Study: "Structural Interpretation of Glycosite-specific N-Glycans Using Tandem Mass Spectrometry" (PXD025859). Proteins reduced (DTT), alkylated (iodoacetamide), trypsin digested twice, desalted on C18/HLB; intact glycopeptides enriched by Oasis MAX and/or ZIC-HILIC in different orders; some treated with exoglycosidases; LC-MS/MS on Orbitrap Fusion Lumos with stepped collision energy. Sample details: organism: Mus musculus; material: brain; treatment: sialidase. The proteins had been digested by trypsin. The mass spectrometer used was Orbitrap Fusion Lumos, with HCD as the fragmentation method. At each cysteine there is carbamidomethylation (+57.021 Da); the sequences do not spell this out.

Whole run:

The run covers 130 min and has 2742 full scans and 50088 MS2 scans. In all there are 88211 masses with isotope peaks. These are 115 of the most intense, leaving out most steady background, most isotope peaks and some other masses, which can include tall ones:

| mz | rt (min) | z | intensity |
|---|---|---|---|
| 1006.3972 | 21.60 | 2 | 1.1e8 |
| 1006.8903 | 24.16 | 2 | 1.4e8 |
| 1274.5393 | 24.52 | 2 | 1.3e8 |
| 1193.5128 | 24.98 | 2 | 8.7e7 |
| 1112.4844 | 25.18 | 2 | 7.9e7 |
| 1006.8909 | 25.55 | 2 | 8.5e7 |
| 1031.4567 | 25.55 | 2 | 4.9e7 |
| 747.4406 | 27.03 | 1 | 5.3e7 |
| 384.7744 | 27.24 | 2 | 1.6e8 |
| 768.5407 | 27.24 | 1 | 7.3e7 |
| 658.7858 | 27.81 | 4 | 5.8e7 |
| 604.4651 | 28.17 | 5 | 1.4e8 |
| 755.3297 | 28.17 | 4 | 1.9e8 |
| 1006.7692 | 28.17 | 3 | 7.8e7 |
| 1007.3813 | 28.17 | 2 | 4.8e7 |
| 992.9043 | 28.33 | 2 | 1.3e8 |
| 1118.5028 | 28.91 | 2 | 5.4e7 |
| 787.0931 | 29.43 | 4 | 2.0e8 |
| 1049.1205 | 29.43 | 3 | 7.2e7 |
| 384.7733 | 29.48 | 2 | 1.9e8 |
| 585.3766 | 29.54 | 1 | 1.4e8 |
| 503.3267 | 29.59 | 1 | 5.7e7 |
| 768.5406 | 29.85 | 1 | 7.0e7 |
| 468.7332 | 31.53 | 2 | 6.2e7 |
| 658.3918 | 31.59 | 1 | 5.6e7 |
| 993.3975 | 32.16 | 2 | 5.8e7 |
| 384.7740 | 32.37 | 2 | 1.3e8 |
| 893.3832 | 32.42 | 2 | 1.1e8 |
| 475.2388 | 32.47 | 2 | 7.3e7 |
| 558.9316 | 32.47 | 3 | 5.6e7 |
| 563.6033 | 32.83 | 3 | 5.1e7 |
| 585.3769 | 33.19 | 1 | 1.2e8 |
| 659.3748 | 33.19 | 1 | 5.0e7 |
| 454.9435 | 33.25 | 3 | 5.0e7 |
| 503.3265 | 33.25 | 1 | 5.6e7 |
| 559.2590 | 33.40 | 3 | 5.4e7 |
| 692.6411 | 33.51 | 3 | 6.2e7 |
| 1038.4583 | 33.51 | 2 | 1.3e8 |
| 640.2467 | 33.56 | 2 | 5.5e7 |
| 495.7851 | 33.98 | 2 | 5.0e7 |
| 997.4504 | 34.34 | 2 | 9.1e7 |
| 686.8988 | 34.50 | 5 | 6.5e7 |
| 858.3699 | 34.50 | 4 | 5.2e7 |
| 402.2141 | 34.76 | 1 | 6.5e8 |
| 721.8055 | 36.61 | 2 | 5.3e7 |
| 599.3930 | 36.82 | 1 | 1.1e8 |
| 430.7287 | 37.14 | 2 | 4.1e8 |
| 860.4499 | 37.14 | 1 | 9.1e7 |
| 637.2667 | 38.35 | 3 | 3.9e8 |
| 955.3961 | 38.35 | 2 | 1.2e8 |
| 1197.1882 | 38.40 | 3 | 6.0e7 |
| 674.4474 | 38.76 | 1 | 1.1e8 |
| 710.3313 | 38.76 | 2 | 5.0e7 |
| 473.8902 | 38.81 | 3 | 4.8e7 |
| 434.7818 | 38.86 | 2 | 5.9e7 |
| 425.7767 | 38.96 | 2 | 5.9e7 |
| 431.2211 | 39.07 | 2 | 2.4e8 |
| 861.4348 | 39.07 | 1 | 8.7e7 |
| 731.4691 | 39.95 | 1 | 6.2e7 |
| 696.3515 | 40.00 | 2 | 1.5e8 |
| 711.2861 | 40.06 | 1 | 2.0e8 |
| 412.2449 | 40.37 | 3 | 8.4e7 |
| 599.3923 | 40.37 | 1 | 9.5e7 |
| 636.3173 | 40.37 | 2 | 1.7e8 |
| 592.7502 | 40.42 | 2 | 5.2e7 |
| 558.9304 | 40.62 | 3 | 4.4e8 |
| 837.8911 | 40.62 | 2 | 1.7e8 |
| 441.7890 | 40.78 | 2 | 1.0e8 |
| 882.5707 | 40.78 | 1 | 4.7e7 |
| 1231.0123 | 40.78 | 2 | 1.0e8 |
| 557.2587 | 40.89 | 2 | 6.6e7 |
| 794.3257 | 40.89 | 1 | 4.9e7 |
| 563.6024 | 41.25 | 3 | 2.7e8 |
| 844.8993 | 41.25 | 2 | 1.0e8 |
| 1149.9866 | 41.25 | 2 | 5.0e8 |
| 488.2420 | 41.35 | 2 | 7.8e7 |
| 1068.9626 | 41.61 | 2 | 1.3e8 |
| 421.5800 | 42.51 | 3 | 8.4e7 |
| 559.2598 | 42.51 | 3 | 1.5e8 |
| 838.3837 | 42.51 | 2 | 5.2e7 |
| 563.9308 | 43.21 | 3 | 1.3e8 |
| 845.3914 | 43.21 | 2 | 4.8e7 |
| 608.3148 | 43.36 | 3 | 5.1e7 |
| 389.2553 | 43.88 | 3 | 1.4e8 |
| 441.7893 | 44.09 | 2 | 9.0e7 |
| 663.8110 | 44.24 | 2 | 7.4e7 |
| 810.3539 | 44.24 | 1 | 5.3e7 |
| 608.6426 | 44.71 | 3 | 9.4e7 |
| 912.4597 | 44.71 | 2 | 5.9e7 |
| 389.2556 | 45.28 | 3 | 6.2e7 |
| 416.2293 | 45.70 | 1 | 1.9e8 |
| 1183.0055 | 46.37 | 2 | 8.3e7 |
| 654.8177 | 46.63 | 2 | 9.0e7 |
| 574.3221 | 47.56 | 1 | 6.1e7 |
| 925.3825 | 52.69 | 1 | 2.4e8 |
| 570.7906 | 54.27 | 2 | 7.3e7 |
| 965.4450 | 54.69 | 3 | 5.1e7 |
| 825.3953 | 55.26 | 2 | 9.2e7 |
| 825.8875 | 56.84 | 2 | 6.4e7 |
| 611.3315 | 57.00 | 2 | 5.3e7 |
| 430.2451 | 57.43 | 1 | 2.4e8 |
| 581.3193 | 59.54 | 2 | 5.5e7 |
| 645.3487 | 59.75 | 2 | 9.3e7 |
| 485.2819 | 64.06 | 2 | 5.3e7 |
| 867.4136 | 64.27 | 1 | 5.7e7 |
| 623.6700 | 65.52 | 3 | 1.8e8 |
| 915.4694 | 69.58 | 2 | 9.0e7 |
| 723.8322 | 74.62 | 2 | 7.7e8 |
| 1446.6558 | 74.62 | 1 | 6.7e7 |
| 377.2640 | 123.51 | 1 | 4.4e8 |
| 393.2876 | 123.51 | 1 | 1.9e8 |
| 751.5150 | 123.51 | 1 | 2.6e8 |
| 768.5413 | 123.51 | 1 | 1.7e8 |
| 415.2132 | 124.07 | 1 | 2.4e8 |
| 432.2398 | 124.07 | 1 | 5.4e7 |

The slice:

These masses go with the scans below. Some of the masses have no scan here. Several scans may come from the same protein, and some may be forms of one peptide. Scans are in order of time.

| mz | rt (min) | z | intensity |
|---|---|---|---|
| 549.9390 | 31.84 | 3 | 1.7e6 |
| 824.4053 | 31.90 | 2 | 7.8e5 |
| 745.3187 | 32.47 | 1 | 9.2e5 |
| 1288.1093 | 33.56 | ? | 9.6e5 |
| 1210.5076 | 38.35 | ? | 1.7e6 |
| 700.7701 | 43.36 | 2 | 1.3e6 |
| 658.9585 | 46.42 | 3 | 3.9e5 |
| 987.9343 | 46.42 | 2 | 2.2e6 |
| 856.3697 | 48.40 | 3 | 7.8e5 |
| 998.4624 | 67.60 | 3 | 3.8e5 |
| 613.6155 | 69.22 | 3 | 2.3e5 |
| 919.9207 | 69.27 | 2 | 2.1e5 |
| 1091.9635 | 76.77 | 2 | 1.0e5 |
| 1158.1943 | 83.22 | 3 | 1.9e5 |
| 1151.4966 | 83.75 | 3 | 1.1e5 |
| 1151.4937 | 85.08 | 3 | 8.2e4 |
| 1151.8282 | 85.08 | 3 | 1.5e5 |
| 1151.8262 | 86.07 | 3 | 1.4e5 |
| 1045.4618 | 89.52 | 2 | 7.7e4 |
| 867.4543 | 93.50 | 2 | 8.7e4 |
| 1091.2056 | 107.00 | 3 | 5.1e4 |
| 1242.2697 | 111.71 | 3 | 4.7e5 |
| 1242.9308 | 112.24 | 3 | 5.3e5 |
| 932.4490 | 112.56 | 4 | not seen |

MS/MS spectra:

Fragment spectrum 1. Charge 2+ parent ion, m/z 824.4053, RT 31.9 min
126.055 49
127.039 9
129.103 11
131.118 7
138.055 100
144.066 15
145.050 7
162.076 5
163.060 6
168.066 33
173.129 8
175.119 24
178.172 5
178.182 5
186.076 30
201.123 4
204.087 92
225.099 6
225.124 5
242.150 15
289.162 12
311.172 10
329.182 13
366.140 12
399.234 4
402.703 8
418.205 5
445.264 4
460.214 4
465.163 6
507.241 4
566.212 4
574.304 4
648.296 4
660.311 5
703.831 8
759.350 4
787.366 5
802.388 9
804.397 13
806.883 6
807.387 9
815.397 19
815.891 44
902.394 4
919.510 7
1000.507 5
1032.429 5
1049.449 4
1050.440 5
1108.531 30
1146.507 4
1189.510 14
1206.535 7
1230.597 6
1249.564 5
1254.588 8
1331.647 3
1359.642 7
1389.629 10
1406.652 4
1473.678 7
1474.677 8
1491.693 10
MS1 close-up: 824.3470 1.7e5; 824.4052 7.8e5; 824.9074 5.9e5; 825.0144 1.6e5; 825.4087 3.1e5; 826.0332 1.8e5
Peptide: RLQ[+0.9840]SIGTENTEENR - 98%
Protein: Fructose-bisphosphate aldolase A (Aldoa, P05064)
Peak identities: 175.12 is y1, 289.16 is y2, 399.23 is b3, 418.21 is y3, 648.30 is y5, 815.40 is prec-H2O²⁺, 815.89 is prec-NH3²⁺, 1000.51 is b9, 1032.43 is y9-NH3, 1049.45 is y9, 1230.60 is b11, 1249.56 is y11, 1331.65 is a12, 1359.64 is b12, 1473.68 is b13, 1474.68 is y13-NH3, 1491.69 is y13

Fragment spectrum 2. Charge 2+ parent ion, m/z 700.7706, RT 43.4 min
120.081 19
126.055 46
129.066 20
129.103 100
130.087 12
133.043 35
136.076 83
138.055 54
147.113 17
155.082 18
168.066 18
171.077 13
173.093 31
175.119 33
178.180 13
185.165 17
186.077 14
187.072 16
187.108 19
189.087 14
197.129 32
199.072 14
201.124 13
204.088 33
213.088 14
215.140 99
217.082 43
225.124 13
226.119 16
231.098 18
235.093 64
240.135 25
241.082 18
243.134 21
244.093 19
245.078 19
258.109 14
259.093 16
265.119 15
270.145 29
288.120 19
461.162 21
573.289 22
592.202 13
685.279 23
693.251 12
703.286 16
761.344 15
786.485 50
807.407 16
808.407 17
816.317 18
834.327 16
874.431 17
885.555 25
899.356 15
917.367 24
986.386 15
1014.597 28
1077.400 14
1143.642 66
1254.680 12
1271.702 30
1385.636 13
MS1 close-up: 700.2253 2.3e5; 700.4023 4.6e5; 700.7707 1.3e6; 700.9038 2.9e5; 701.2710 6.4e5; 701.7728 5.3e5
Peptide: EIYCHMTCATD - 80%
Protein: Guanine nucleotide-binding protein G(o) subunit alpha (Gnao1, P18872), if the peptide is right
Peak identities: 133.04 is immonium C(cam), 136.08 is immonium Y, 215.14 is a2, 217.08 is y2-H2O, 225.12 is b2-H2O, 235.09 is y2, 243.13 is b2, 288.12 is y3-H2O, 461.16 is internal YCH, 592.20 is internal YCHM, 685.28 is b5-H2O, 703.29 is b5, 816.32 is b6-H2O, 834.33 is b6, 917.37 is b7-H2O, 1077.40 is b8-H2O

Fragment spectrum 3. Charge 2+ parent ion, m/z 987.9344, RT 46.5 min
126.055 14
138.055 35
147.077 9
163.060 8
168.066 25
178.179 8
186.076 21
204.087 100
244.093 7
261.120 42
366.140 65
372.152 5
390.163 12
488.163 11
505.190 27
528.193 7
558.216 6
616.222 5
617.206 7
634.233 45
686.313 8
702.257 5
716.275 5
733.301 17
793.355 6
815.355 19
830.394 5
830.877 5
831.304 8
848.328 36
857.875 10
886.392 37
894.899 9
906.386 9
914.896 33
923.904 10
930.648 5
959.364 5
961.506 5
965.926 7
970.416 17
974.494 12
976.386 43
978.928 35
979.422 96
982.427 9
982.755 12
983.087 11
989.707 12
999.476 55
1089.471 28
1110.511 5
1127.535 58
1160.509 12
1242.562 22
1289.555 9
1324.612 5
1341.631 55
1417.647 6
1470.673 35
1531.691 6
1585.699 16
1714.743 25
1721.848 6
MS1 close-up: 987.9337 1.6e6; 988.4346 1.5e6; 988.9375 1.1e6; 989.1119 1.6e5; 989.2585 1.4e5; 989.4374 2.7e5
Peptide: GEEQNKEALQDVEDENQ - 99%
Protein: 14-3-3 protein epsilon (Ywhae, P62259)
Peak identities: 147.08 is y1, 244.09 is y2-NH3, 261.12 is y2, 372.15 is y3-H2O, 390.16 is y3, 488.16 is y4-NH3, 505.19 is y4, 558.22 is b5, 616.22 is y5-H2O, 617.21 is y5-NH3, 634.23 is y5, 686.31 is b6, 716.28 is y6-NH3, 733.30 is y6, 793.36 is b14²⁺, 815.36 is b7, 831.30 is y7-NH3, 848.33 is y7, 857.88 is b15²⁺, 886.39 is b8, 894.90 is y15²⁺, 906.39 is b16-NH3²⁺, 914.90 is b16²⁺, 959.36 is y8-NH3, 976.39 is y8, 978.93 is prec-H2O²⁺, 979.42 is prec-NH3²⁺, 999.48 is b9, 1089.47 is y9, 1110.51 is b10-NH3, 1127.54 is b10, 1160.51 is y10, 1242.56 is b11, 1289.56 is y11, 1324.61 is b12-NH3, 1341.63 is b12, 1417.65 is y12, 1470.67 is b13, 1531.69 is y13, 1585.70 is b14, 1714.74 is b15

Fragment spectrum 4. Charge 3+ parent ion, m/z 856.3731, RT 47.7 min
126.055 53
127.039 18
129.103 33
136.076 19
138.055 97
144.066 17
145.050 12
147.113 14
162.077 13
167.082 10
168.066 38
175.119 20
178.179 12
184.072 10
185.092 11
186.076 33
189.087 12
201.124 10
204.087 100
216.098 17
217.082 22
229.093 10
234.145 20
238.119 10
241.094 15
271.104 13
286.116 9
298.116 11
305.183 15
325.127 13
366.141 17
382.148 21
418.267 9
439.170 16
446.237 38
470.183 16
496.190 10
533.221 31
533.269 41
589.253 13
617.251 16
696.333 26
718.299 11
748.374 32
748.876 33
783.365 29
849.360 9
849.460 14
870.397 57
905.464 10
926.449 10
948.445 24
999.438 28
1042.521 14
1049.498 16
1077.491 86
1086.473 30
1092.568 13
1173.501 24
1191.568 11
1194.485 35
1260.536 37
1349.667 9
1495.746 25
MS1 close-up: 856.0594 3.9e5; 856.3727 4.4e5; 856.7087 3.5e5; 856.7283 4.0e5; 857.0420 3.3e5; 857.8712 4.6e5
Peptide: SNMHFTSSSTGGLSSSQ[+0.9840]SSYSPSSR - 99%
Protein: E3 ubiquitin-protein ligase KCMF1 (Kcmf1, Q80UY2)
Peak identities: 136.08 is immonium Y, 175.12 is y1, 184.07 is b2-H2O, 216.10 is internal TGG, 446.24 is y4, 470.18 is b4, 533.27 is y5, 589.25 is a5, 617.25 is b5, 696.33 is y6, 718.30 is b6, 783.37 is y7, 849.36 is b17²⁺, 870.40 is y8, 999.44 is y9, 1086.47 is y10, 1173.50 is y11, 1194.49 is b12, 1260.54 is y12

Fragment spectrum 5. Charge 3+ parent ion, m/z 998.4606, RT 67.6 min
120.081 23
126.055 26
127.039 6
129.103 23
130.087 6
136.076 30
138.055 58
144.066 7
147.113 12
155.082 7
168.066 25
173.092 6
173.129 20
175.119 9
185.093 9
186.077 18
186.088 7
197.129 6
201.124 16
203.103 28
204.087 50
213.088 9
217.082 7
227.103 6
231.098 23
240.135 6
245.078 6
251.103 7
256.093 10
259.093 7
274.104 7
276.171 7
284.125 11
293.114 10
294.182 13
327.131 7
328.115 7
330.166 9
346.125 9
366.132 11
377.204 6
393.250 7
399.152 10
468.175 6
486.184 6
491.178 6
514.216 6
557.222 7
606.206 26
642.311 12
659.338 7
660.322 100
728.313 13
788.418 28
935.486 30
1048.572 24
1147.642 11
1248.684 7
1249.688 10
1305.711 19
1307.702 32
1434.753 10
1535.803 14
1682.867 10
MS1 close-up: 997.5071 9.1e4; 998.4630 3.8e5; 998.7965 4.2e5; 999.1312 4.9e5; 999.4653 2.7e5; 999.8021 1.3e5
Peptide: TEDGTANAGSDYEFTEGTVIFKPGETQ[+0.9840]K - 98%
Protein: Sodium/calcium exchanger 1 (Slc8a1, G3X9J1)
Peak identities: 120.08 is immonium F, 129.10 is y1-H2O, 130.09 is y1-NH3, 136.08 is immonium Y, 147.11 is y1, 155.08 is internal PG, 173.09 is internal TA, 173.13 is internal TV-CO, 186.09 is internal AN, 201.12 is internal TV, 203.10 is a2, 213.09 is b2-H2O, 217.08 is internal ED-CO, 231.10 is b2, 245.08 is internal ED, 256.09 is internal DGT-H2O, 274.10 is internal DGT, 276.17 is internal FK, 284.13 is internal PGE, 293.11 is internal YE, 328.12 is b3-H2O, 346.13 is b3, 366.13 is internal SDY, 377.20 is y3, 486.18 is b5-H2O, 514.22 is internal PGETQ[+0.9840], 557.22 is b6-H2O, 642.31 is y6-H2O, 660.32 is y6, 788.42 is y7, 935.49 is y8, 1048.57 is y9, 1147.64 is y10, 1248.68 is y11, 1249.69 is y11 iso1, 1305.71 is y12, 1434.75 is y13, 1535.80 is y14, 1682.87 is y15

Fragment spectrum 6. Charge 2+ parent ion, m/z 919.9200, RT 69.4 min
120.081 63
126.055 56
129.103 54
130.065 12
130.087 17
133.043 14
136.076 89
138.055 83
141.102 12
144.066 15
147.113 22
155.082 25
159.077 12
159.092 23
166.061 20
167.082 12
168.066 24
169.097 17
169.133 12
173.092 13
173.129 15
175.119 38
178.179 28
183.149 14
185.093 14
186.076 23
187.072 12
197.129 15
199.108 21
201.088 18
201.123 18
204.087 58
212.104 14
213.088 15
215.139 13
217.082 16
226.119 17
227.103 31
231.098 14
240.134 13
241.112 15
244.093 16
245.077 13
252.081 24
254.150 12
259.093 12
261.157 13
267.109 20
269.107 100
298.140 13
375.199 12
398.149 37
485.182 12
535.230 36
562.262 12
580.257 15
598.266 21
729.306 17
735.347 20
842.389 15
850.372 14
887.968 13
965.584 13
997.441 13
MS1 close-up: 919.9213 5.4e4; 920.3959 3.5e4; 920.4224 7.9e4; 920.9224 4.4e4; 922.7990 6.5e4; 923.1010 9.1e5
Peptide: MHESLMLFDSICNNK - 99%
Protein: Guanine nucleotide-binding protein G(o) subunit alpha (Gnao1, P18872)
Peak identities: 120.08 is immonium F, 129.10 is y1-H2O, 130.09 is y1-NH3, 133.04 is immonium C(cam), 147.11 is y1, 241.11 is a2, 261.16 is y2, 269.11 is b2, 375.20 is y3, 398.15 is b3, 485.18 is b4, 535.23 is y4, 580.26 is b5-H2O, 598.27 is b5, 729.31 is b6, 735.35 is y6, 842.39 is b7, 850.37 is y7, 997.44 is y8

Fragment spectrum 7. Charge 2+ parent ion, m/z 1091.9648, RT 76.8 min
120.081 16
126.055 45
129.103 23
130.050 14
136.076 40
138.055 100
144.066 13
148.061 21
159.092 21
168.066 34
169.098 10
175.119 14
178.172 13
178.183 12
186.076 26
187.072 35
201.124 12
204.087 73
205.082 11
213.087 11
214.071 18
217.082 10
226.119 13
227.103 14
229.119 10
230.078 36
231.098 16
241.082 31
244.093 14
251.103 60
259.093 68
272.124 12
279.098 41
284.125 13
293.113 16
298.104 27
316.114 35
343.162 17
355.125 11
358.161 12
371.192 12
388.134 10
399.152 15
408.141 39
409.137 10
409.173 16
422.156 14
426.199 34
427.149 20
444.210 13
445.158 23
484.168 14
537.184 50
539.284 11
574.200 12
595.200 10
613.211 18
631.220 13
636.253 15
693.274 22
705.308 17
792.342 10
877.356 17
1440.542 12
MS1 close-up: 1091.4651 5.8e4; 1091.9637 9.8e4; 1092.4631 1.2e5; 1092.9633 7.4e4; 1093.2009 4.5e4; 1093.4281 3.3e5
Peptide: DNLTLWTSDMQ[+0.9840]GDGEEQ[+0.9840]NK - 45% / DNLTLWTSDMQ[+0.9840]GDGEEQN[+0.9840]K - 35%
Positional isomers that this scan does not fully resolve.
Protein: 14-3-3 protein epsilon (Ywhae, P62259), if the peptide is right
Peak identities for the leading candidate: 129.10 is y1-H2O, 159.09 is immonium W, 230.08 is b2, 343.16 is b3, 426.20 is b4-H2O, 444.21 is b4, 539.28 is b5-H2O, 705.31 is y6, 877.36 is y8, 1440.54 is y13

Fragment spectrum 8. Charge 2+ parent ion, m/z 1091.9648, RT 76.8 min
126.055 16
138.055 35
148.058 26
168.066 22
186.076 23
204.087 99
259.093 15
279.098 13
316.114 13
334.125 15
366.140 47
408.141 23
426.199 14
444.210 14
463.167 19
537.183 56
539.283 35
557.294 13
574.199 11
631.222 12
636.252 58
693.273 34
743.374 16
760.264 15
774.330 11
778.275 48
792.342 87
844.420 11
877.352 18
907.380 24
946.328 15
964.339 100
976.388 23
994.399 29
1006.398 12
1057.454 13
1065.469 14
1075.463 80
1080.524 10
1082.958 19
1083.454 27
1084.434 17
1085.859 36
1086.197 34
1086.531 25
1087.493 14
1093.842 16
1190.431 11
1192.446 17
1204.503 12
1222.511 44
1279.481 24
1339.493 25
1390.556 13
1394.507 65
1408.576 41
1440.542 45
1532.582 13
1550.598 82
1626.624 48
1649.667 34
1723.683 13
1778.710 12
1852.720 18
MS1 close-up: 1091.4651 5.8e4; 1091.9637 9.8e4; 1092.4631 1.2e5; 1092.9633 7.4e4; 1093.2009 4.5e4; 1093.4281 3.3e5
Peptide: DNLTLWTSDMQ[+0.9840]GDGEEQN[+0.9840]K - 50% / DNLTLWTSDMQ[+0.9840]GDGEEQ[+0.9840]NK - 40%
Positional isomers that this scan does not fully resolve.
Protein: 14-3-3 protein epsilon (Ywhae, P62259)
Peak identities for the leading candidate: 426.20 is b4-H2O, 444.21 is b4, 539.28 is b5-H2O, 557.29 is b5, 743.37 is b6, 844.42 is b7, 877.35 is y8, 1006.40 is y9, 1082.96 is prec-H2O²⁺, 1083.45 is prec-NH3²⁺, 1339.49 is y12, 1440.54 is y13, 1626.62 is y14

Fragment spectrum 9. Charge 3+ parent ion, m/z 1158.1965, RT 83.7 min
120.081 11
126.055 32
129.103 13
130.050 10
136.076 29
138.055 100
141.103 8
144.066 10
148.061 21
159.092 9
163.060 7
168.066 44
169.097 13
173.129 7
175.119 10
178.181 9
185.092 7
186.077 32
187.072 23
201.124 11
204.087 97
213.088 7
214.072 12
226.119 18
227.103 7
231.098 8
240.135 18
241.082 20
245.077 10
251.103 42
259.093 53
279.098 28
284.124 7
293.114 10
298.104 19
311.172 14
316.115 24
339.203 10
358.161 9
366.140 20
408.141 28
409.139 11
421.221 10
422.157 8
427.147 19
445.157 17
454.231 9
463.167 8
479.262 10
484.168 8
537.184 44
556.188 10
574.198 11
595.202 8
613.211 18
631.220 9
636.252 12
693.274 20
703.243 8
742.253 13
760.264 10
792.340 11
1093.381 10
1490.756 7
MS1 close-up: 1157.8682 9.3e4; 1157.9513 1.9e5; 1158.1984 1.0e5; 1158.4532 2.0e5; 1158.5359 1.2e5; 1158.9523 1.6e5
Peptide: EEGEEGEEVGLQPRAGKVPPEEGHQ[+0.9840]SGPEEQ[+0.9840]R - 15% / EEGEEGEEVGLQ[+0.9840]PRAGKVPPEEGHQ[+0.9840]SGPEEQR - 10% / EEGEEGEEVGLQ[+0.9840]PRAGKVPPEEGHQSGPEEQ[+0.9840]R - 10% / EEGEEGEEVGLQPRAGKVPPEEGHQ[+0.9840]SGPEEQR isolated at M+1 - 10%
Protein: Capping protein-inhibiting regulator of actin dynamics (Cracd, Q5PR69), if the peptide is right
Peak identities for the leading candidate: 175.12 is y1, 231.10 is a2, 241.08 is b2-H2O, 259.09 is b2, 284.12 is internal GPE, 298.10 is b3-H2O, 316.12 is b3, 339.20 is internal LQP, 358.16 is internal EEV, 427.15 is b4-H2O, 445.16 is b4, 556.19 is b5-H2O, 574.20 is b5, 613.21 is b6-H2O, 631.22 is b6, 742.25 is b7-H2O, 760.26 is b7

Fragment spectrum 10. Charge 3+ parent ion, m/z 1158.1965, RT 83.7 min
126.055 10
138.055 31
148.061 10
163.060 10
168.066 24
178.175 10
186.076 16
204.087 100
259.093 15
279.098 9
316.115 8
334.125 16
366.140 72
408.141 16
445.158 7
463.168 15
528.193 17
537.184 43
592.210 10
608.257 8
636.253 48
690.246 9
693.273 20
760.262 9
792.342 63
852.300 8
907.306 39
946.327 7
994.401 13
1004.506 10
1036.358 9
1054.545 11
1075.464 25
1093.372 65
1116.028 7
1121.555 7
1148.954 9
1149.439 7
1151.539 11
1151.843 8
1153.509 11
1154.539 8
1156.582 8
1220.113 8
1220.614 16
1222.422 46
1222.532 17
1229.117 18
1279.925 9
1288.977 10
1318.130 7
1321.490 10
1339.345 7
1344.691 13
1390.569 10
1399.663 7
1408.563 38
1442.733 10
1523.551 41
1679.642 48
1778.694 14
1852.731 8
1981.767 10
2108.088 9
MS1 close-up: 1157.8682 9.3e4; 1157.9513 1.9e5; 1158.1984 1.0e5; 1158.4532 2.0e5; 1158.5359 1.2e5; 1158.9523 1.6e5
Peptide: unknown

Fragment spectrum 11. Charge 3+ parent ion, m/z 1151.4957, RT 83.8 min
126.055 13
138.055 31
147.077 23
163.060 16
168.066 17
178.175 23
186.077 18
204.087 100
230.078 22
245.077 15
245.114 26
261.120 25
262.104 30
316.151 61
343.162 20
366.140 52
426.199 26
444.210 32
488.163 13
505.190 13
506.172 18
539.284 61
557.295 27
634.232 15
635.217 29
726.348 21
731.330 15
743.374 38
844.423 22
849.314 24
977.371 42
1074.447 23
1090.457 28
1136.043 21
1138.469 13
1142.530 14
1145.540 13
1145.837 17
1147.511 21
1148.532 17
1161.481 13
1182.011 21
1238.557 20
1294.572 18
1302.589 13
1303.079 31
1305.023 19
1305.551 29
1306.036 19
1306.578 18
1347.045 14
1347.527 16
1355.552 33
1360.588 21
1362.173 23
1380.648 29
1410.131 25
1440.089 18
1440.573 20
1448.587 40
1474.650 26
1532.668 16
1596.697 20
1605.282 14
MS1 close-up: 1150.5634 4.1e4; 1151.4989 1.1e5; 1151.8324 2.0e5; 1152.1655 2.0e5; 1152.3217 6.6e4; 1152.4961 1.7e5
Peptide: DNLTLWTSDMQGDGEEQNKEALQDVEDEN[+0.9840]Q - 65% / DNLTLWTSDMQGDGEEQNKEALQ[+0.9840]DVEDENQ - 20% / DNLTLWTSDMQGDGEEQNKEALQDVEDENQ[+0.9840] - 10%
Positional isomers that this scan does not fully resolve.
Protein: 14-3-3 protein epsilon (Ywhae, P62259)
Peak identities for the leading candidate: 147.08 is y1, 230.08 is b2, 245.08 is y2-NH3, 262.10 is y2, 343.16 is b3, 426.20 is b4-H2O, 444.21 is b4, 488.16 is y4-H2O, 506.17 is y4, 539.28 is b5-H2O, 557.30 is b5, 635.22 is y5, 726.35 is b6-NH3, 743.37 is b6, 844.42 is b7, 849.31 is y7, 977.37 is y8, 1074.45 is y19²⁺, 1090.46 is y9, 1138.47 is y20²⁺, 1182.01 is b21²⁺, 1238.56 is b22²⁺, 1302.59 is b23²⁺, 1305.02 is y23²⁺, 1347.05 is y24-NH3²⁺, 1355.55 is y24²⁺, 1440.09 is y25-NH3²⁺, 1448.59 is y25²⁺, 1532.67 is y13

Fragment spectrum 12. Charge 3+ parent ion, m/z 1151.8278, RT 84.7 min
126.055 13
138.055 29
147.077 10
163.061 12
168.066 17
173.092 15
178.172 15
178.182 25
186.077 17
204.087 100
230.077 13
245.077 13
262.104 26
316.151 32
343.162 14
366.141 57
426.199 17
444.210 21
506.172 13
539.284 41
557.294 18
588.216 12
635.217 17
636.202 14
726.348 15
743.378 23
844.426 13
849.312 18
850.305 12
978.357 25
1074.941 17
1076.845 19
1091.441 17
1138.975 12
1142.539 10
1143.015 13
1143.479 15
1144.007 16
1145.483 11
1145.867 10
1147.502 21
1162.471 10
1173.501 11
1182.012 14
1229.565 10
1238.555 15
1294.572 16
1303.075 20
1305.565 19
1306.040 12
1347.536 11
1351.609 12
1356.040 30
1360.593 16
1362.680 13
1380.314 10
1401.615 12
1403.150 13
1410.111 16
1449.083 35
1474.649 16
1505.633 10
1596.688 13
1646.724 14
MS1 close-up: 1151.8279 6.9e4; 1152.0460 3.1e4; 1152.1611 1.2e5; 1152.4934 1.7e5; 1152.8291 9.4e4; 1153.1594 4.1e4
Peptide: DNLTLWTSDMQGDGEEQNKEALQ[+0.9840]DVEDEN[+0.9840]Q - 95%
Protein: 14-3-3 protein epsilon (Ywhae, P62259)
Peak identities: 147.08 is y1, 230.08 is b2, 245.08 is y2-NH3, 262.10 is y2, 343.16 is b3, 426.20 is b4-H2O, 444.21 is b4, 506.17 is y4, 539.28 is b5-H2O, 557.29 is b5, 635.22 is y5, 726.35 is b6-NH3, 743.38 is b6, 844.43 is b7, 849.31 is y7, 978.36 is y8, 1074.94 is y19²⁺, 1091.44 is y9, 1138.98 is y20²⁺, 1162.47 is y10, 1173.50 is b21-NH3²⁺, 1182.01 is b21²⁺, 1238.56 is b22²⁺, 1294.57 is b23-NH3²⁺, 1303.08 is b23²⁺, 1347.54 is y24-NH3²⁺, 1356.04 is y24²⁺, 1360.59 is b24²⁺, 1401.62 is y12-H2O, 1410.11 is b25²⁺, 1449.08 is y25²⁺, 1474.65 is b26²⁺, 1505.63 is y26²⁺, 1596.69 is b28²⁺

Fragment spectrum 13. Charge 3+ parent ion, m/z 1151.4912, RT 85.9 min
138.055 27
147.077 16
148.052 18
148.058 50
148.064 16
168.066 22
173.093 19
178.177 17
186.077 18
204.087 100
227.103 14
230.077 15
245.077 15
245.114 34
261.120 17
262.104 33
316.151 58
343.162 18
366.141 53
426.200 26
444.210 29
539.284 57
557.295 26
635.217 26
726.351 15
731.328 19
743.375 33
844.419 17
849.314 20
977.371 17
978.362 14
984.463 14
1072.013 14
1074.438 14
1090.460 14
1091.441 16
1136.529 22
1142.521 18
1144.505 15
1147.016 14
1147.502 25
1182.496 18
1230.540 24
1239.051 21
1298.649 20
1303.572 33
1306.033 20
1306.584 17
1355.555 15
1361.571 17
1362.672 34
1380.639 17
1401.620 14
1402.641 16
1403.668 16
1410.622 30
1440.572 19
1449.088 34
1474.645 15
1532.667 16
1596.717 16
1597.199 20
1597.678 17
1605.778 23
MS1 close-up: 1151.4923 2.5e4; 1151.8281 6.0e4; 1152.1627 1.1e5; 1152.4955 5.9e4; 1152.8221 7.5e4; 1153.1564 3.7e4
Relative to scan 12, the neutral mass is about 1.01 Da lighter. Shared peaks include scan 12's b4, b5, b6, b7, y1, y2, y5 and y7. Moved by the same mass, divided by the ion's charge: that scan's y19²⁺ to 1074.44, y24²⁺ to 1355.56.
Peptide: DNLTLWTSDMQGDGEEQNKEALQDVEDEN[+0.9840]Q - 55% / DNLTLWTSDMQGDGEEQNKEALQDVEDENQ[+0.9840] - 30%
Positional isomers that this scan does not fully resolve.
Protein: 14-3-3 protein epsilon (Ywhae, P62259)
Peak identities for the leading candidate: 147.08 is y1, 230.08 is b2, 245.08 is y2-NH3, 262.10 is y2, 343.16 is b3, 426.20 is b4-H2O, 444.21 is b4, 539.28 is b5-H2O, 557.30 is b5, 635.22 is y5, 726.35 is b6-NH3, 743.38 is b6, 844.42 is b7, 849.31 is y7, 977.37 is y8, 1074.44 is y19²⁺, 1090.46 is y9, 1355.56 is y24²⁺, 1532.67 is y13

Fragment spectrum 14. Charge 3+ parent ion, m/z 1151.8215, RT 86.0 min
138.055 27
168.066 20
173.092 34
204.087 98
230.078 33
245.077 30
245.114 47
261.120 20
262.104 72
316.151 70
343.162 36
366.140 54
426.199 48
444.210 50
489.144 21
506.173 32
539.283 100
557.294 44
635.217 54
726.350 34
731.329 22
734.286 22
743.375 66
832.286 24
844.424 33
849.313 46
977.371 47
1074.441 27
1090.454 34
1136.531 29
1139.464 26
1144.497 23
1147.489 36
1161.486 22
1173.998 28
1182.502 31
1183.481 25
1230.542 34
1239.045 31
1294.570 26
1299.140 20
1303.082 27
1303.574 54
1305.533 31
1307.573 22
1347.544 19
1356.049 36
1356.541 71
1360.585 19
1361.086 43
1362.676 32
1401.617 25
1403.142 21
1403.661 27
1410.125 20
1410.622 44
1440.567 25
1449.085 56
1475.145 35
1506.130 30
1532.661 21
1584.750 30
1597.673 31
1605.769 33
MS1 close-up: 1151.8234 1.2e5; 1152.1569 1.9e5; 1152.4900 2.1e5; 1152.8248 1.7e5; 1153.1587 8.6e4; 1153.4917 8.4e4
Same precursor as scan 12. A modification may sit on another residue here, which would move the fragments between the two sites. The peaks in common include that scan's b24²⁺, b25²⁺, y2, y4, y5, y7, y24²⁺ and y25²⁺.
Peptide: DNLTLWTSDMQ[+0.9840]GDGEEQNKEALQDVEDEN[+0.9840]Q - 55% / DNLTLWTSDMQGDGEEQ[+0.9840]NKEALQDVEDEN[+0.9840]Q - 15% / DNLTLWTSDMQ[+0.9840]GDGEEQNKEALQDVEDENQ[+0.9840] - 15% / DNLTLWTSDMQGDGEEQN[+0.9840]KEALQDVEDEN[+0.9840]Q - 10%
Positional isomers that this scan does not fully resolve.
Protein: 14-3-3 protein epsilon (Ywhae, P62259)
Peak identities for the leading candidate: 230.08 is b2, 245.08 is y2-NH3, 262.10 is y2, 343.16 is b3, 426.20 is b4-H2O, 444.21 is b4, 489.14 is y4-NH3, 506.17 is y4, 539.28 is b5-H2O, 557.29 is b5, 635.22 is y5, 726.35 is b6-NH3, 734.29 is y6, 743.38 is b6, 832.29 is y7-NH3, 844.42 is b7, 849.31 is y7, 977.37 is y8, 1074.44 is y19²⁺, 1090.45 is y9, 1161.49 is y10, 1174.00 is b21-NH3²⁺, 1182.50 is b21²⁺, 1230.54 is b22-NH3²⁺, 1239.05 is b22²⁺, 1294.57 is b23-NH3²⁺, 1303.08 is b23²⁺, 1303.57 is b23²⁺ iso1, 1356.05 is y24²⁺, 1356.54 is y24²⁺ iso1, 1360.59 is b24²⁺, 1361.09 is b24²⁺ iso1, 1401.62 is y12-NH3, 1410.13 is b25²⁺, 1410.62 is b25²⁺ iso1, 1440.57 is y25-NH3²⁺, 1449.09 is y25²⁺, 1532.66 is y13

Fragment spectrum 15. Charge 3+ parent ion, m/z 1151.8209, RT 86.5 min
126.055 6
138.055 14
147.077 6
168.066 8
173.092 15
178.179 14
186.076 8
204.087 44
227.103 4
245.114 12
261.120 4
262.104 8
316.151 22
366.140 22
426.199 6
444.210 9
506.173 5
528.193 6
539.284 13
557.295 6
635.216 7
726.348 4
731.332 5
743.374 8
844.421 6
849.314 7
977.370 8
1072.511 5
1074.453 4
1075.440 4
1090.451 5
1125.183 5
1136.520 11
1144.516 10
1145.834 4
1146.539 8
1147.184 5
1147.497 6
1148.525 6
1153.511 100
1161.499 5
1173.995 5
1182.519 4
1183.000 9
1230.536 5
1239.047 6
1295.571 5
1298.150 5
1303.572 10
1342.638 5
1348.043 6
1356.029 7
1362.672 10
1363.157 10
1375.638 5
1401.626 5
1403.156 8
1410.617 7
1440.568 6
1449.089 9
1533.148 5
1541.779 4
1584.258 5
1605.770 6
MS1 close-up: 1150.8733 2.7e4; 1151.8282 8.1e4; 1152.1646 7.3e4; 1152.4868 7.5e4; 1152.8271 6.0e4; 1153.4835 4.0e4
Peptide: DNLTLWTSDMQ[+0.9840]GDGEEQNKEALQDVEDEN[+0.9840]Q - 40% / DNLTLWTSDMQGDGEEQ[+0.9840]NKEALQDVEDEN[+0.9840]Q - 15% / DNLTLWTSDMQGDGEEQN[+0.9840]KEALQDVEDEN[+0.9840]Q - 15% / DNLTLWTSDMQ[+0.9840]GDGEEQNKEALQDVEDENQ[+0.9840] - 5%
Positional isomers that this scan does not fully resolve.
Protein: 14-3-3 protein epsilon (Ywhae, P62259), if the peptide is right
Peak identities for the leading candidate: 147.08 is y1, 262.10 is y2, 426.20 is b4-H2O, 444.21 is b4, 506.17 is y4, 539.28 is b5-H2O, 557.30 is b5, 635.22 is y5, 726.35 is b6-NH3, 743.37 is b6, 844.42 is b7, 849.31 is y7, 977.37 is y8, 1074.45 is y19²⁺, 1090.45 is y9, 1161.50 is y10, 1174.00 is b21-NH3²⁺, 1230.54 is b22-NH3²⁺, 1239.05 is b22²⁺, 1356.03 is y24²⁺, 1440.57 is y25-NH3²⁺, 1449.09 is y25²⁺

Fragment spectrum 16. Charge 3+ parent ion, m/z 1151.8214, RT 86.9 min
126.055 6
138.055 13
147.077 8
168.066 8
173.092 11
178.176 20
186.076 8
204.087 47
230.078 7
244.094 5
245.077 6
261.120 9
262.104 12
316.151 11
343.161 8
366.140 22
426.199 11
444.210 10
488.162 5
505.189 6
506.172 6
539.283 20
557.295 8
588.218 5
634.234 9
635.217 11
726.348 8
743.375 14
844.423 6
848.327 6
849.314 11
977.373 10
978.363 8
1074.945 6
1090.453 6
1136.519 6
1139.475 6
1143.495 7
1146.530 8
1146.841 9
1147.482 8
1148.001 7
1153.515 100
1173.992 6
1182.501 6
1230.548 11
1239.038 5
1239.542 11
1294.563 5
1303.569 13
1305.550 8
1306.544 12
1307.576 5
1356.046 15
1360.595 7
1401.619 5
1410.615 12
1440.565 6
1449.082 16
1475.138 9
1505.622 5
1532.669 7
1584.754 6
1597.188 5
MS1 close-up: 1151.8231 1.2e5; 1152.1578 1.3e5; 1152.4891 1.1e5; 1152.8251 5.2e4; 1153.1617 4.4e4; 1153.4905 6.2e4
Peptide: DNLTLWTSDMQ[+0.9840]GDGEEQNKEALQ[+0.9840]DVEDENQ - 30% / DNLTLWTSDMQGDGEEQ[+0.9840]NKEALQ[+0.9840]DVEDENQ - 25% / DNLTLWTSDMQ[+0.9840]GDGEEQNKEALQDVEDEN[+0.9840]Q - 10% / DNLTLWTSDMQGDGEEQ[+0.9840]NKEALQDVEDEN[+0.9840]Q - 10%
Positional isomers that this scan does not fully resolve.
Protein: 14-3-3 protein epsilon (Ywhae, P62259), if the peptide is right
Peak identities for the leading candidate: 147.08 is y1, 230.08 is b2, 244.09 is y2-NH3, 245.08 is internal Q[+0.9840]D, 261.12 is y2, 343.16 is b3, 426.20 is b4-H2O, 444.21 is b4, 488.16 is y4-NH3, 505.19 is y4, 539.28 is b5-H2O, 557.30 is b5, 634.23 is y5, 726.35 is b6-NH3, 743.38 is b6, 844.42 is b7, 848.33 is y7, 977.37 is y8, 1090.45 is y9, 1143.50 is y10-H2O, 1173.99 is b21-NH3²⁺, 1182.50 is b21²⁺, 1239.04 is b22²⁺, 1239.54 is b22²⁺ iso1, 1294.56 is b23-H2O²⁺, 1303.57 is b23²⁺, 1356.05 is y24²⁺, 1401.62 is y12-NH3, 1410.62 is b25²⁺, 1440.57 is y25-NH3²⁺, 1449.08 is y25²⁺, 1475.14 is b26²⁺, 1505.62 is y26²⁺, 1532.67 is y13

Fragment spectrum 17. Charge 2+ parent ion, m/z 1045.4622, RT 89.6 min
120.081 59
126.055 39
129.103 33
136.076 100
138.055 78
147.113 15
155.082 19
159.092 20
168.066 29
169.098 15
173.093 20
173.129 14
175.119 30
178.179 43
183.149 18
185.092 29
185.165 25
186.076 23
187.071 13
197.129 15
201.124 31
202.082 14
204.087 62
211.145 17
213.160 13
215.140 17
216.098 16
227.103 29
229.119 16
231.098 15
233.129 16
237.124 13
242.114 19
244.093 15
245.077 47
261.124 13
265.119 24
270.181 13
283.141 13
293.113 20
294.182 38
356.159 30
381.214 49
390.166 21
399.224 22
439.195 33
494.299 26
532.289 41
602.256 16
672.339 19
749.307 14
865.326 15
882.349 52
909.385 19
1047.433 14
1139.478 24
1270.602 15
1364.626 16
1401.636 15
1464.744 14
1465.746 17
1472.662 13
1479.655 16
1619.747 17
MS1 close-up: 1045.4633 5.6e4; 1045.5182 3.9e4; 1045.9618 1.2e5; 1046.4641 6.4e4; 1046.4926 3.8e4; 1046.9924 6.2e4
Peptide: SPLTICFPEYPGSNTYED - 60%
Protein: Guanine nucleotide-binding protein G(o) subunit alpha (Gnao1, P18872), if the peptide is right
Peak identities: 120.08 is immonium F, 136.08 is immonium Y, 185.09 is b2, 242.11 is internal PGS, 245.08 is y2-H2O, 270.18 is a3, 356.16 is internal PGSN, 381.21 is b4-H2O, 390.17 is internal PEY, 399.22 is b4, 494.30 is b5-H2O, 672.34 is b6, 865.33 is y8-NH3, 882.35 is y8

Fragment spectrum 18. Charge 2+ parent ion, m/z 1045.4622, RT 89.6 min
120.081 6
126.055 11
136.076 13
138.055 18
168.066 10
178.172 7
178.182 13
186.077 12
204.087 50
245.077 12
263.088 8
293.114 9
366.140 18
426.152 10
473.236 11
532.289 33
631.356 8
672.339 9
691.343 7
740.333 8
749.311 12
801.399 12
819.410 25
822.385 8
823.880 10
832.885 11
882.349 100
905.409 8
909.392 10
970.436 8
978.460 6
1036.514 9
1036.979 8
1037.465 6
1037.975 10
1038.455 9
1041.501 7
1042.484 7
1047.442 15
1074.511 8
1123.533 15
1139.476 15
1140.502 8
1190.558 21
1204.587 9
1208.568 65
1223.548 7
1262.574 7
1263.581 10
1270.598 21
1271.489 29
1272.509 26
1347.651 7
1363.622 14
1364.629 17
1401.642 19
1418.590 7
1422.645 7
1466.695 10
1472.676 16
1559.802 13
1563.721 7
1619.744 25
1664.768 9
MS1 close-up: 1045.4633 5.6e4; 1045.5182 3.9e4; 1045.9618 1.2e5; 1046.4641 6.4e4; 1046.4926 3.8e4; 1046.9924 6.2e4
Peptide: SPLTICFPEYPGSNTYED - 90%
Protein: Guanine nucleotide-binding protein G(o) subunit alpha (Gnao1, P18872)
Peak identities: 120.08 is immonium F, 136.08 is immonium Y, 245.08 is y2-H2O, 263.09 is y2, 426.15 is y3, 672.34 is b6, 801.40 is b7-H2O, 819.41 is b7, 882.35 is y8, 1190.56 is b10-H2O, 1208.57 is b10, 1418.59 is y12, 1563.72 is b14, 1664.77 is b15

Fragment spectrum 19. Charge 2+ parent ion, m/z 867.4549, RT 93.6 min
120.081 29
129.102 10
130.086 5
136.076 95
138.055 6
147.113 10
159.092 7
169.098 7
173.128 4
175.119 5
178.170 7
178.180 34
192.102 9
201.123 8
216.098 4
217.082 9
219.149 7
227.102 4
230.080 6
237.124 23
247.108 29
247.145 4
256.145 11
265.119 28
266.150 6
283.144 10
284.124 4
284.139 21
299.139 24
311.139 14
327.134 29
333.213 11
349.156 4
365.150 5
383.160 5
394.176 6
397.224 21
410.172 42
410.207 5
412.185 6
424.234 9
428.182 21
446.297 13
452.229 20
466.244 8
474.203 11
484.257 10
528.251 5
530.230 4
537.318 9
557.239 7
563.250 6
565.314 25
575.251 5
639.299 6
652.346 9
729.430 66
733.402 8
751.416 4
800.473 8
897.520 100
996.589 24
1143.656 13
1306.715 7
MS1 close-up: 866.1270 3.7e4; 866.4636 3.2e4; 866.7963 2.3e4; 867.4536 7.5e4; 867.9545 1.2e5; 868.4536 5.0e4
Peptide: YTYYFVPAPWLSVK - 99%
Protein: AP-2 complex subunit alpha-1 (Ap2a1, P17426) (or a close relative)
Peak identities: 120.08 is immonium F, 129.10 is y1-H2O, 130.09 is y1-NH3, 136.08 is immonium Y, 147.11 is y1, 159.09 is immonium W, 169.10 is internal PA, 173.13 is internal LS-CO, 201.12 is internal LS, 219.15 is internal FV-CO, 237.12 is a2, 247.11 is b2-H2O, 247.15 is internal FV, 256.15 is internal PW-CO, 265.12 is b2, 266.15 is internal PAP, 283.14 is internal YF-CO, 284.14 is internal PW, 299.14 is internal YY-CO, 311.14 is internal YF, 327.13 is internal YY, 333.21 is y3, 397.22 is internal PWL, 410.17 is b3-H2O, 410.21 is internal YFV, 428.18 is b3, 446.30 is y4, 452.23 is internal PAPW, 474.20 is internal YYF, 484.26 is internal PWLS, 565.31 is internal PAPWL, 575.25 is internal TYYF, 652.35 is internal PAPWLS, 729.43 is y6, 800.47 is y7, 897.52 is y8, 996.59 is y9, 1143.66 is y10, 1306.72 is y11

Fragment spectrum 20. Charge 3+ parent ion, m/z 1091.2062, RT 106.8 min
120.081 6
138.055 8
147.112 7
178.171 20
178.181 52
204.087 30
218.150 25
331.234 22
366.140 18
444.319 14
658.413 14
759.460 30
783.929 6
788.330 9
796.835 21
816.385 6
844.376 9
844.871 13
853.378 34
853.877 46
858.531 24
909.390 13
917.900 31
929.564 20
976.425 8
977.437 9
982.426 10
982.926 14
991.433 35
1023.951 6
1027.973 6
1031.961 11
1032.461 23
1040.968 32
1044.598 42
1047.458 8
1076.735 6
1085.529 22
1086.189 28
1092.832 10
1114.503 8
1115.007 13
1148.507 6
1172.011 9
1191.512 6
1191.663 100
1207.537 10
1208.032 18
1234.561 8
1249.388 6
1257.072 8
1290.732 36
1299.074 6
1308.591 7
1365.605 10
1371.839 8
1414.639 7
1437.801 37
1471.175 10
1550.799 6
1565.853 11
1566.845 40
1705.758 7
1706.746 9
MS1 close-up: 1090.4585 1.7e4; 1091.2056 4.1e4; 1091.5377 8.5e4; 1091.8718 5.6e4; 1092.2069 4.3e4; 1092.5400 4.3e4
Peptide: EVYSHVTCATDTNNIQ[+0.9840]FVFDAVTDVIIAK - 95%
Protein: a variant or close relative of Guanine nucleotide-binding protein G(o) subunit alpha (Gnao1, P18872)
Peak identities: 120.08 is immonium F, 147.11 is y1, 218.15 is y2, 331.23 is y3, 444.32 is y4, 658.41 is y6, 759.46 is y7, 783.93 is y14²⁺, 788.33 is b14-NH3²⁺, 796.84 is b14²⁺, 816.39 is b7, 844.38 is b15-H2O²⁺, 844.87 is b15-NH3²⁺, 853.38 is b15²⁺, 853.88 is b15²⁺ iso1, 858.53 is y8, 909.39 is b16-NH3²⁺, 917.90 is b16²⁺, 929.56 is y9, 976.43 is b8, 982.43 is b17-H2O²⁺, 982.93 is b17-NH3²⁺, 991.43 is b17²⁺, 1031.96 is b18-H2O²⁺, 1032.46 is b18-NH3²⁺, 1040.97 is b18²⁺, 1044.60 is y10, 1047.46 is b9, 1085.53 is prec-NH3³⁺, 1114.50 is b19²⁺, 1115.01 is b19²⁺ iso1, 1148.51 is b10, 1172.01 is b20²⁺, 1191.66 is y11, 1207.54 is b21²⁺, 1208.03 is b21²⁺ iso1, 1257.07 is b22²⁺, 1290.73 is y12, 1299.07 is b23-NH3²⁺, 1414.64 is b25²⁺, 1437.80 is y13, 1471.18 is b26²⁺, 1566.85 is y14, 1705.76 is b15

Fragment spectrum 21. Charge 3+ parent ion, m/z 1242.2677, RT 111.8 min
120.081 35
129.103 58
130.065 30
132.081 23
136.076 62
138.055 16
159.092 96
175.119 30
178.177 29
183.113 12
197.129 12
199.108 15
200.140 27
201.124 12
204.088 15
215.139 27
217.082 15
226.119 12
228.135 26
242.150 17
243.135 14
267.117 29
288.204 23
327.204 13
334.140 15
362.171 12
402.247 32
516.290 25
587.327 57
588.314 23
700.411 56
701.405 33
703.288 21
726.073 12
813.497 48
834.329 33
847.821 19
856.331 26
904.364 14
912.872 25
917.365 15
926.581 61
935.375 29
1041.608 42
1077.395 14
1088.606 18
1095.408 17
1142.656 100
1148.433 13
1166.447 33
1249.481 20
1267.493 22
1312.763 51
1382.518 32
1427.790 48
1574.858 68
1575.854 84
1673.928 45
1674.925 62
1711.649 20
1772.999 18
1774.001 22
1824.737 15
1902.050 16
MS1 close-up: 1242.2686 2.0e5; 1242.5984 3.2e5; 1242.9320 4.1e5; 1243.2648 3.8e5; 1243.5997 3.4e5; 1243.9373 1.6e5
Peptide: EIYCHMTCATDTNNIQVVFDAVTDIIIANNLR - 99%
Protein: Guanine nucleotide-binding protein G(o) subunit alpha (Gnao1, P18872)
Peak identities: 120.08 is immonium F, 136.08 is immonium Y, 175.12 is y1, 183.11 is internal VT-H2O, 200.14 is internal NI-CO, 201.12 is internal VT, 215.14 is a2, 217.08 is internal TD, 228.14 is internal NI, 242.15 is internal IQ, 243.14 is b2, 288.20 is y2, 327.20 is internal QVV, 334.14 is internal FDA, 362.17 is internal VFD, 402.25 is y3, 516.29 is y4, 587.33 is y5, 700.41 is y6, 703.29 is b5, 813.50 is y7, 834.33 is b6, 847.82 is b14-NH3²⁺, 856.33 is b14²⁺, 904.36 is b15-NH3²⁺, 912.87 is b15²⁺, 917.37 is b7-H2O, 926.58 is y8, 935.38 is b7, 1041.61 is y9, 1077.40 is b8-H2O, 1095.41 is b8, 1142.66 is y10, 1148.43 is b9-H2O, 1166.45 is b9, 1249.48 is b10-H2O, 1267.49 is b10, 1312.76 is y12, 1382.52 is b11, 1427.79 is y13, 1574.86 is y14, 1575.85 is y14 iso1, 1673.93 is y15, 1674.93 is y15 iso1, 1711.65 is b14, 1773.00 is y16, 1774.00 is y16 iso1, 1824.74 is b15

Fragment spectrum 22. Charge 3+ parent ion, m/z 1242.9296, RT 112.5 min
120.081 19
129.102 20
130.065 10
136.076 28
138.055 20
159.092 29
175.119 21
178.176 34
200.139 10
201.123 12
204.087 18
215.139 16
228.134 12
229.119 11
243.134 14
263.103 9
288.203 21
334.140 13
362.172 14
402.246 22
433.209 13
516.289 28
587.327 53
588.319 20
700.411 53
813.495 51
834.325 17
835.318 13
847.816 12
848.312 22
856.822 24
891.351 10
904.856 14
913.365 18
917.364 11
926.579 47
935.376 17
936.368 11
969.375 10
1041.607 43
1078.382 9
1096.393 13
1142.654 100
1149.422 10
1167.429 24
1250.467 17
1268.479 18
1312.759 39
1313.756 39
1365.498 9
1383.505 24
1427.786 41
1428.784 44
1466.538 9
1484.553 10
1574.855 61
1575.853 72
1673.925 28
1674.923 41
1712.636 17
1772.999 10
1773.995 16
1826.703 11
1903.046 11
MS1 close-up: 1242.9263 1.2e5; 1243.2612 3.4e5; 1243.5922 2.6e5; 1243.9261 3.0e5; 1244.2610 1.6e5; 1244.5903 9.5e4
Peptide: unknown

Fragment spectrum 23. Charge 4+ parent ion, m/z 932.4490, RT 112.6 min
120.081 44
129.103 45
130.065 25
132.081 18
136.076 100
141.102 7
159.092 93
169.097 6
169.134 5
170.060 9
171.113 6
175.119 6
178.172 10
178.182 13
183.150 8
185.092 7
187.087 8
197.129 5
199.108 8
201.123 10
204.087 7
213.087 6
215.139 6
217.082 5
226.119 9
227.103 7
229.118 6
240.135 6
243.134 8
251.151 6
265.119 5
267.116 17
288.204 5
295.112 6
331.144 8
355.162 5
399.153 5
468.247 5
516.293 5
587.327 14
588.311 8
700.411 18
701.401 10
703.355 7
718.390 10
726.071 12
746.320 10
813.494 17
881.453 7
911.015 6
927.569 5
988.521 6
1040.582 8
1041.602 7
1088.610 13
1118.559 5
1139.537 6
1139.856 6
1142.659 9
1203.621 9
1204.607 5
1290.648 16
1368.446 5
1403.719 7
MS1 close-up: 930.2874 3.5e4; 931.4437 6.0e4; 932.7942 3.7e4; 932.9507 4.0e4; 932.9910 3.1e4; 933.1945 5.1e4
Peptide: EIYCHMTCATDTN[+0.9840]NIQVVFDAVTDIIIANNLR isolated at M+1 - 65% / EIYCHMTCATDTNNIQ[+0.9840]VVFDAVTDIIIANNLR isolated at M+1 - 15%
Protein: Guanine nucleotide-binding protein G(o) subunit alpha (Gnao1, P18872), if the peptide is right
Peak identities for the leading candidate: 120.08 is immonium F, 136.08 is immonium Y, 175.12 is y1, 215.14 is a2, 243.13 is b2, 288.20 is y2, 516.29 is y4, 587.33 is y5, 700.41 is y6, 813.49 is y7, 1041.60 is y9, 1142.66 is y10

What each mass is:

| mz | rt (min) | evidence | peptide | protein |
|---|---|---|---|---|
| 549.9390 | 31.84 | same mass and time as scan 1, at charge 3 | RLQ[+0.9840]SIGTENTEENR | Aldoa |
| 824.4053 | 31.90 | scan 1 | RLQ[+0.9840]SIGTENTEENR | Aldoa |
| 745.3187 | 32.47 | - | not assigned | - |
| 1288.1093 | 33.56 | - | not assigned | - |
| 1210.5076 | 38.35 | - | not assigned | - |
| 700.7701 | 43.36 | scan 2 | EIYCHMTCATD (uncertain) | Gnao1, if the peptide is right |
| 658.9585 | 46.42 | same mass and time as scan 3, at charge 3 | GEEQNKEALQDVEDENQ | Ywhae |
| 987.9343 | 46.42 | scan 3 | GEEQNKEALQDVEDENQ | Ywhae |
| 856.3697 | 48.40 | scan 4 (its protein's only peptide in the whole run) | SNMHFTSSSTGGLSSSQ[+0.9840]SSYSPSSR | Kcmf1 (rests on one peptide) |
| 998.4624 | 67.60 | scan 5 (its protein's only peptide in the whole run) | TEDGTANAGSDYEFTEGTVIFKPGETQ[+0.9840]K | Slc8a1 (rests on one peptide) |
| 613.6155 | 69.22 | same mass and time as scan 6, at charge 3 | MHESLMLFDSICNNK | Gnao1 |
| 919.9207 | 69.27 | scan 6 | MHESLMLFDSICNNK | Gnao1 |
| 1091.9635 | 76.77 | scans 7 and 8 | DNLTLWTSDMQ[+0.9840]GDGEEQN[+0.9840]K (site uncertain) | Ywhae |
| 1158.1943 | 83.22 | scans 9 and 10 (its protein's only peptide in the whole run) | EEGEEGEEVGLQPRAGKVPPEEGHQ[+0.9840]SGPEEQ[+0.9840]R (only a guess) | Cracd, if the peptide is right (rests on one peptide) |
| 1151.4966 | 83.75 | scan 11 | DNLTLWTSDMQGDGEEQNKEALQDVEDEN[+0.9840]Q (site uncertain) | Ywhae |
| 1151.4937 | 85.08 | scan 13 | DNLTLWTSDMQGDGEEQNKEALQDVEDEN[+0.9840]Q (site uncertain) | Ywhae |
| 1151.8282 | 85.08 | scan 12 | DNLTLWTSDMQGDGEEQNKEALQ[+0.9840]DVEDEN[+0.9840]Q | Ywhae |
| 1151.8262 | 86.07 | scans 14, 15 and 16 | DNLTLWTSDMQ[+0.9840]GDGEEQNKEALQDVEDEN[+0.9840]Q (site uncertain) | Ywhae |
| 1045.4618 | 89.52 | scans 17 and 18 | SPLTICFPEYPGSNTYED | Gnao1 |
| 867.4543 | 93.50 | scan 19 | YTYYFVPAPWLSVK | Ap2a1 (or a close relative) |
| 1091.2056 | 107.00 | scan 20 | EVYSHVTCATDTNNIQ[+0.9840]FVFDAVTDVIIAK | a variant or close relative of Gnao1 |
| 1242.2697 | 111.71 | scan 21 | EIYCHMTCATDTNNIQVVFDAVTDIIIANNLR | Gnao1 |
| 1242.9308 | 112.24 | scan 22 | not assigned | - |
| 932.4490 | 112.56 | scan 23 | EIYCHMTCATDTN[+0.9840]NIQVVFDAVTDIIIANNLR isolated at M+1 (uncertain) | Gnao1, if the peptide is right |

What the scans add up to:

- Scans 3, 8, 11, 12, 13 and 14: 3 peptides of 14-3-3 protein epsilon (Ywhae, P62259). These scans cover residues 226-255 of its 255 residues. Scans 7, 15 and 16 may belong here too.
- Scans 6, 18, 20 and 21: 4 peptides of Guanine nucleotide-binding protein G(o) subunit alpha (Gnao1, P18872) or of its close relatives. Scans 2, 17 and 23 may belong here too.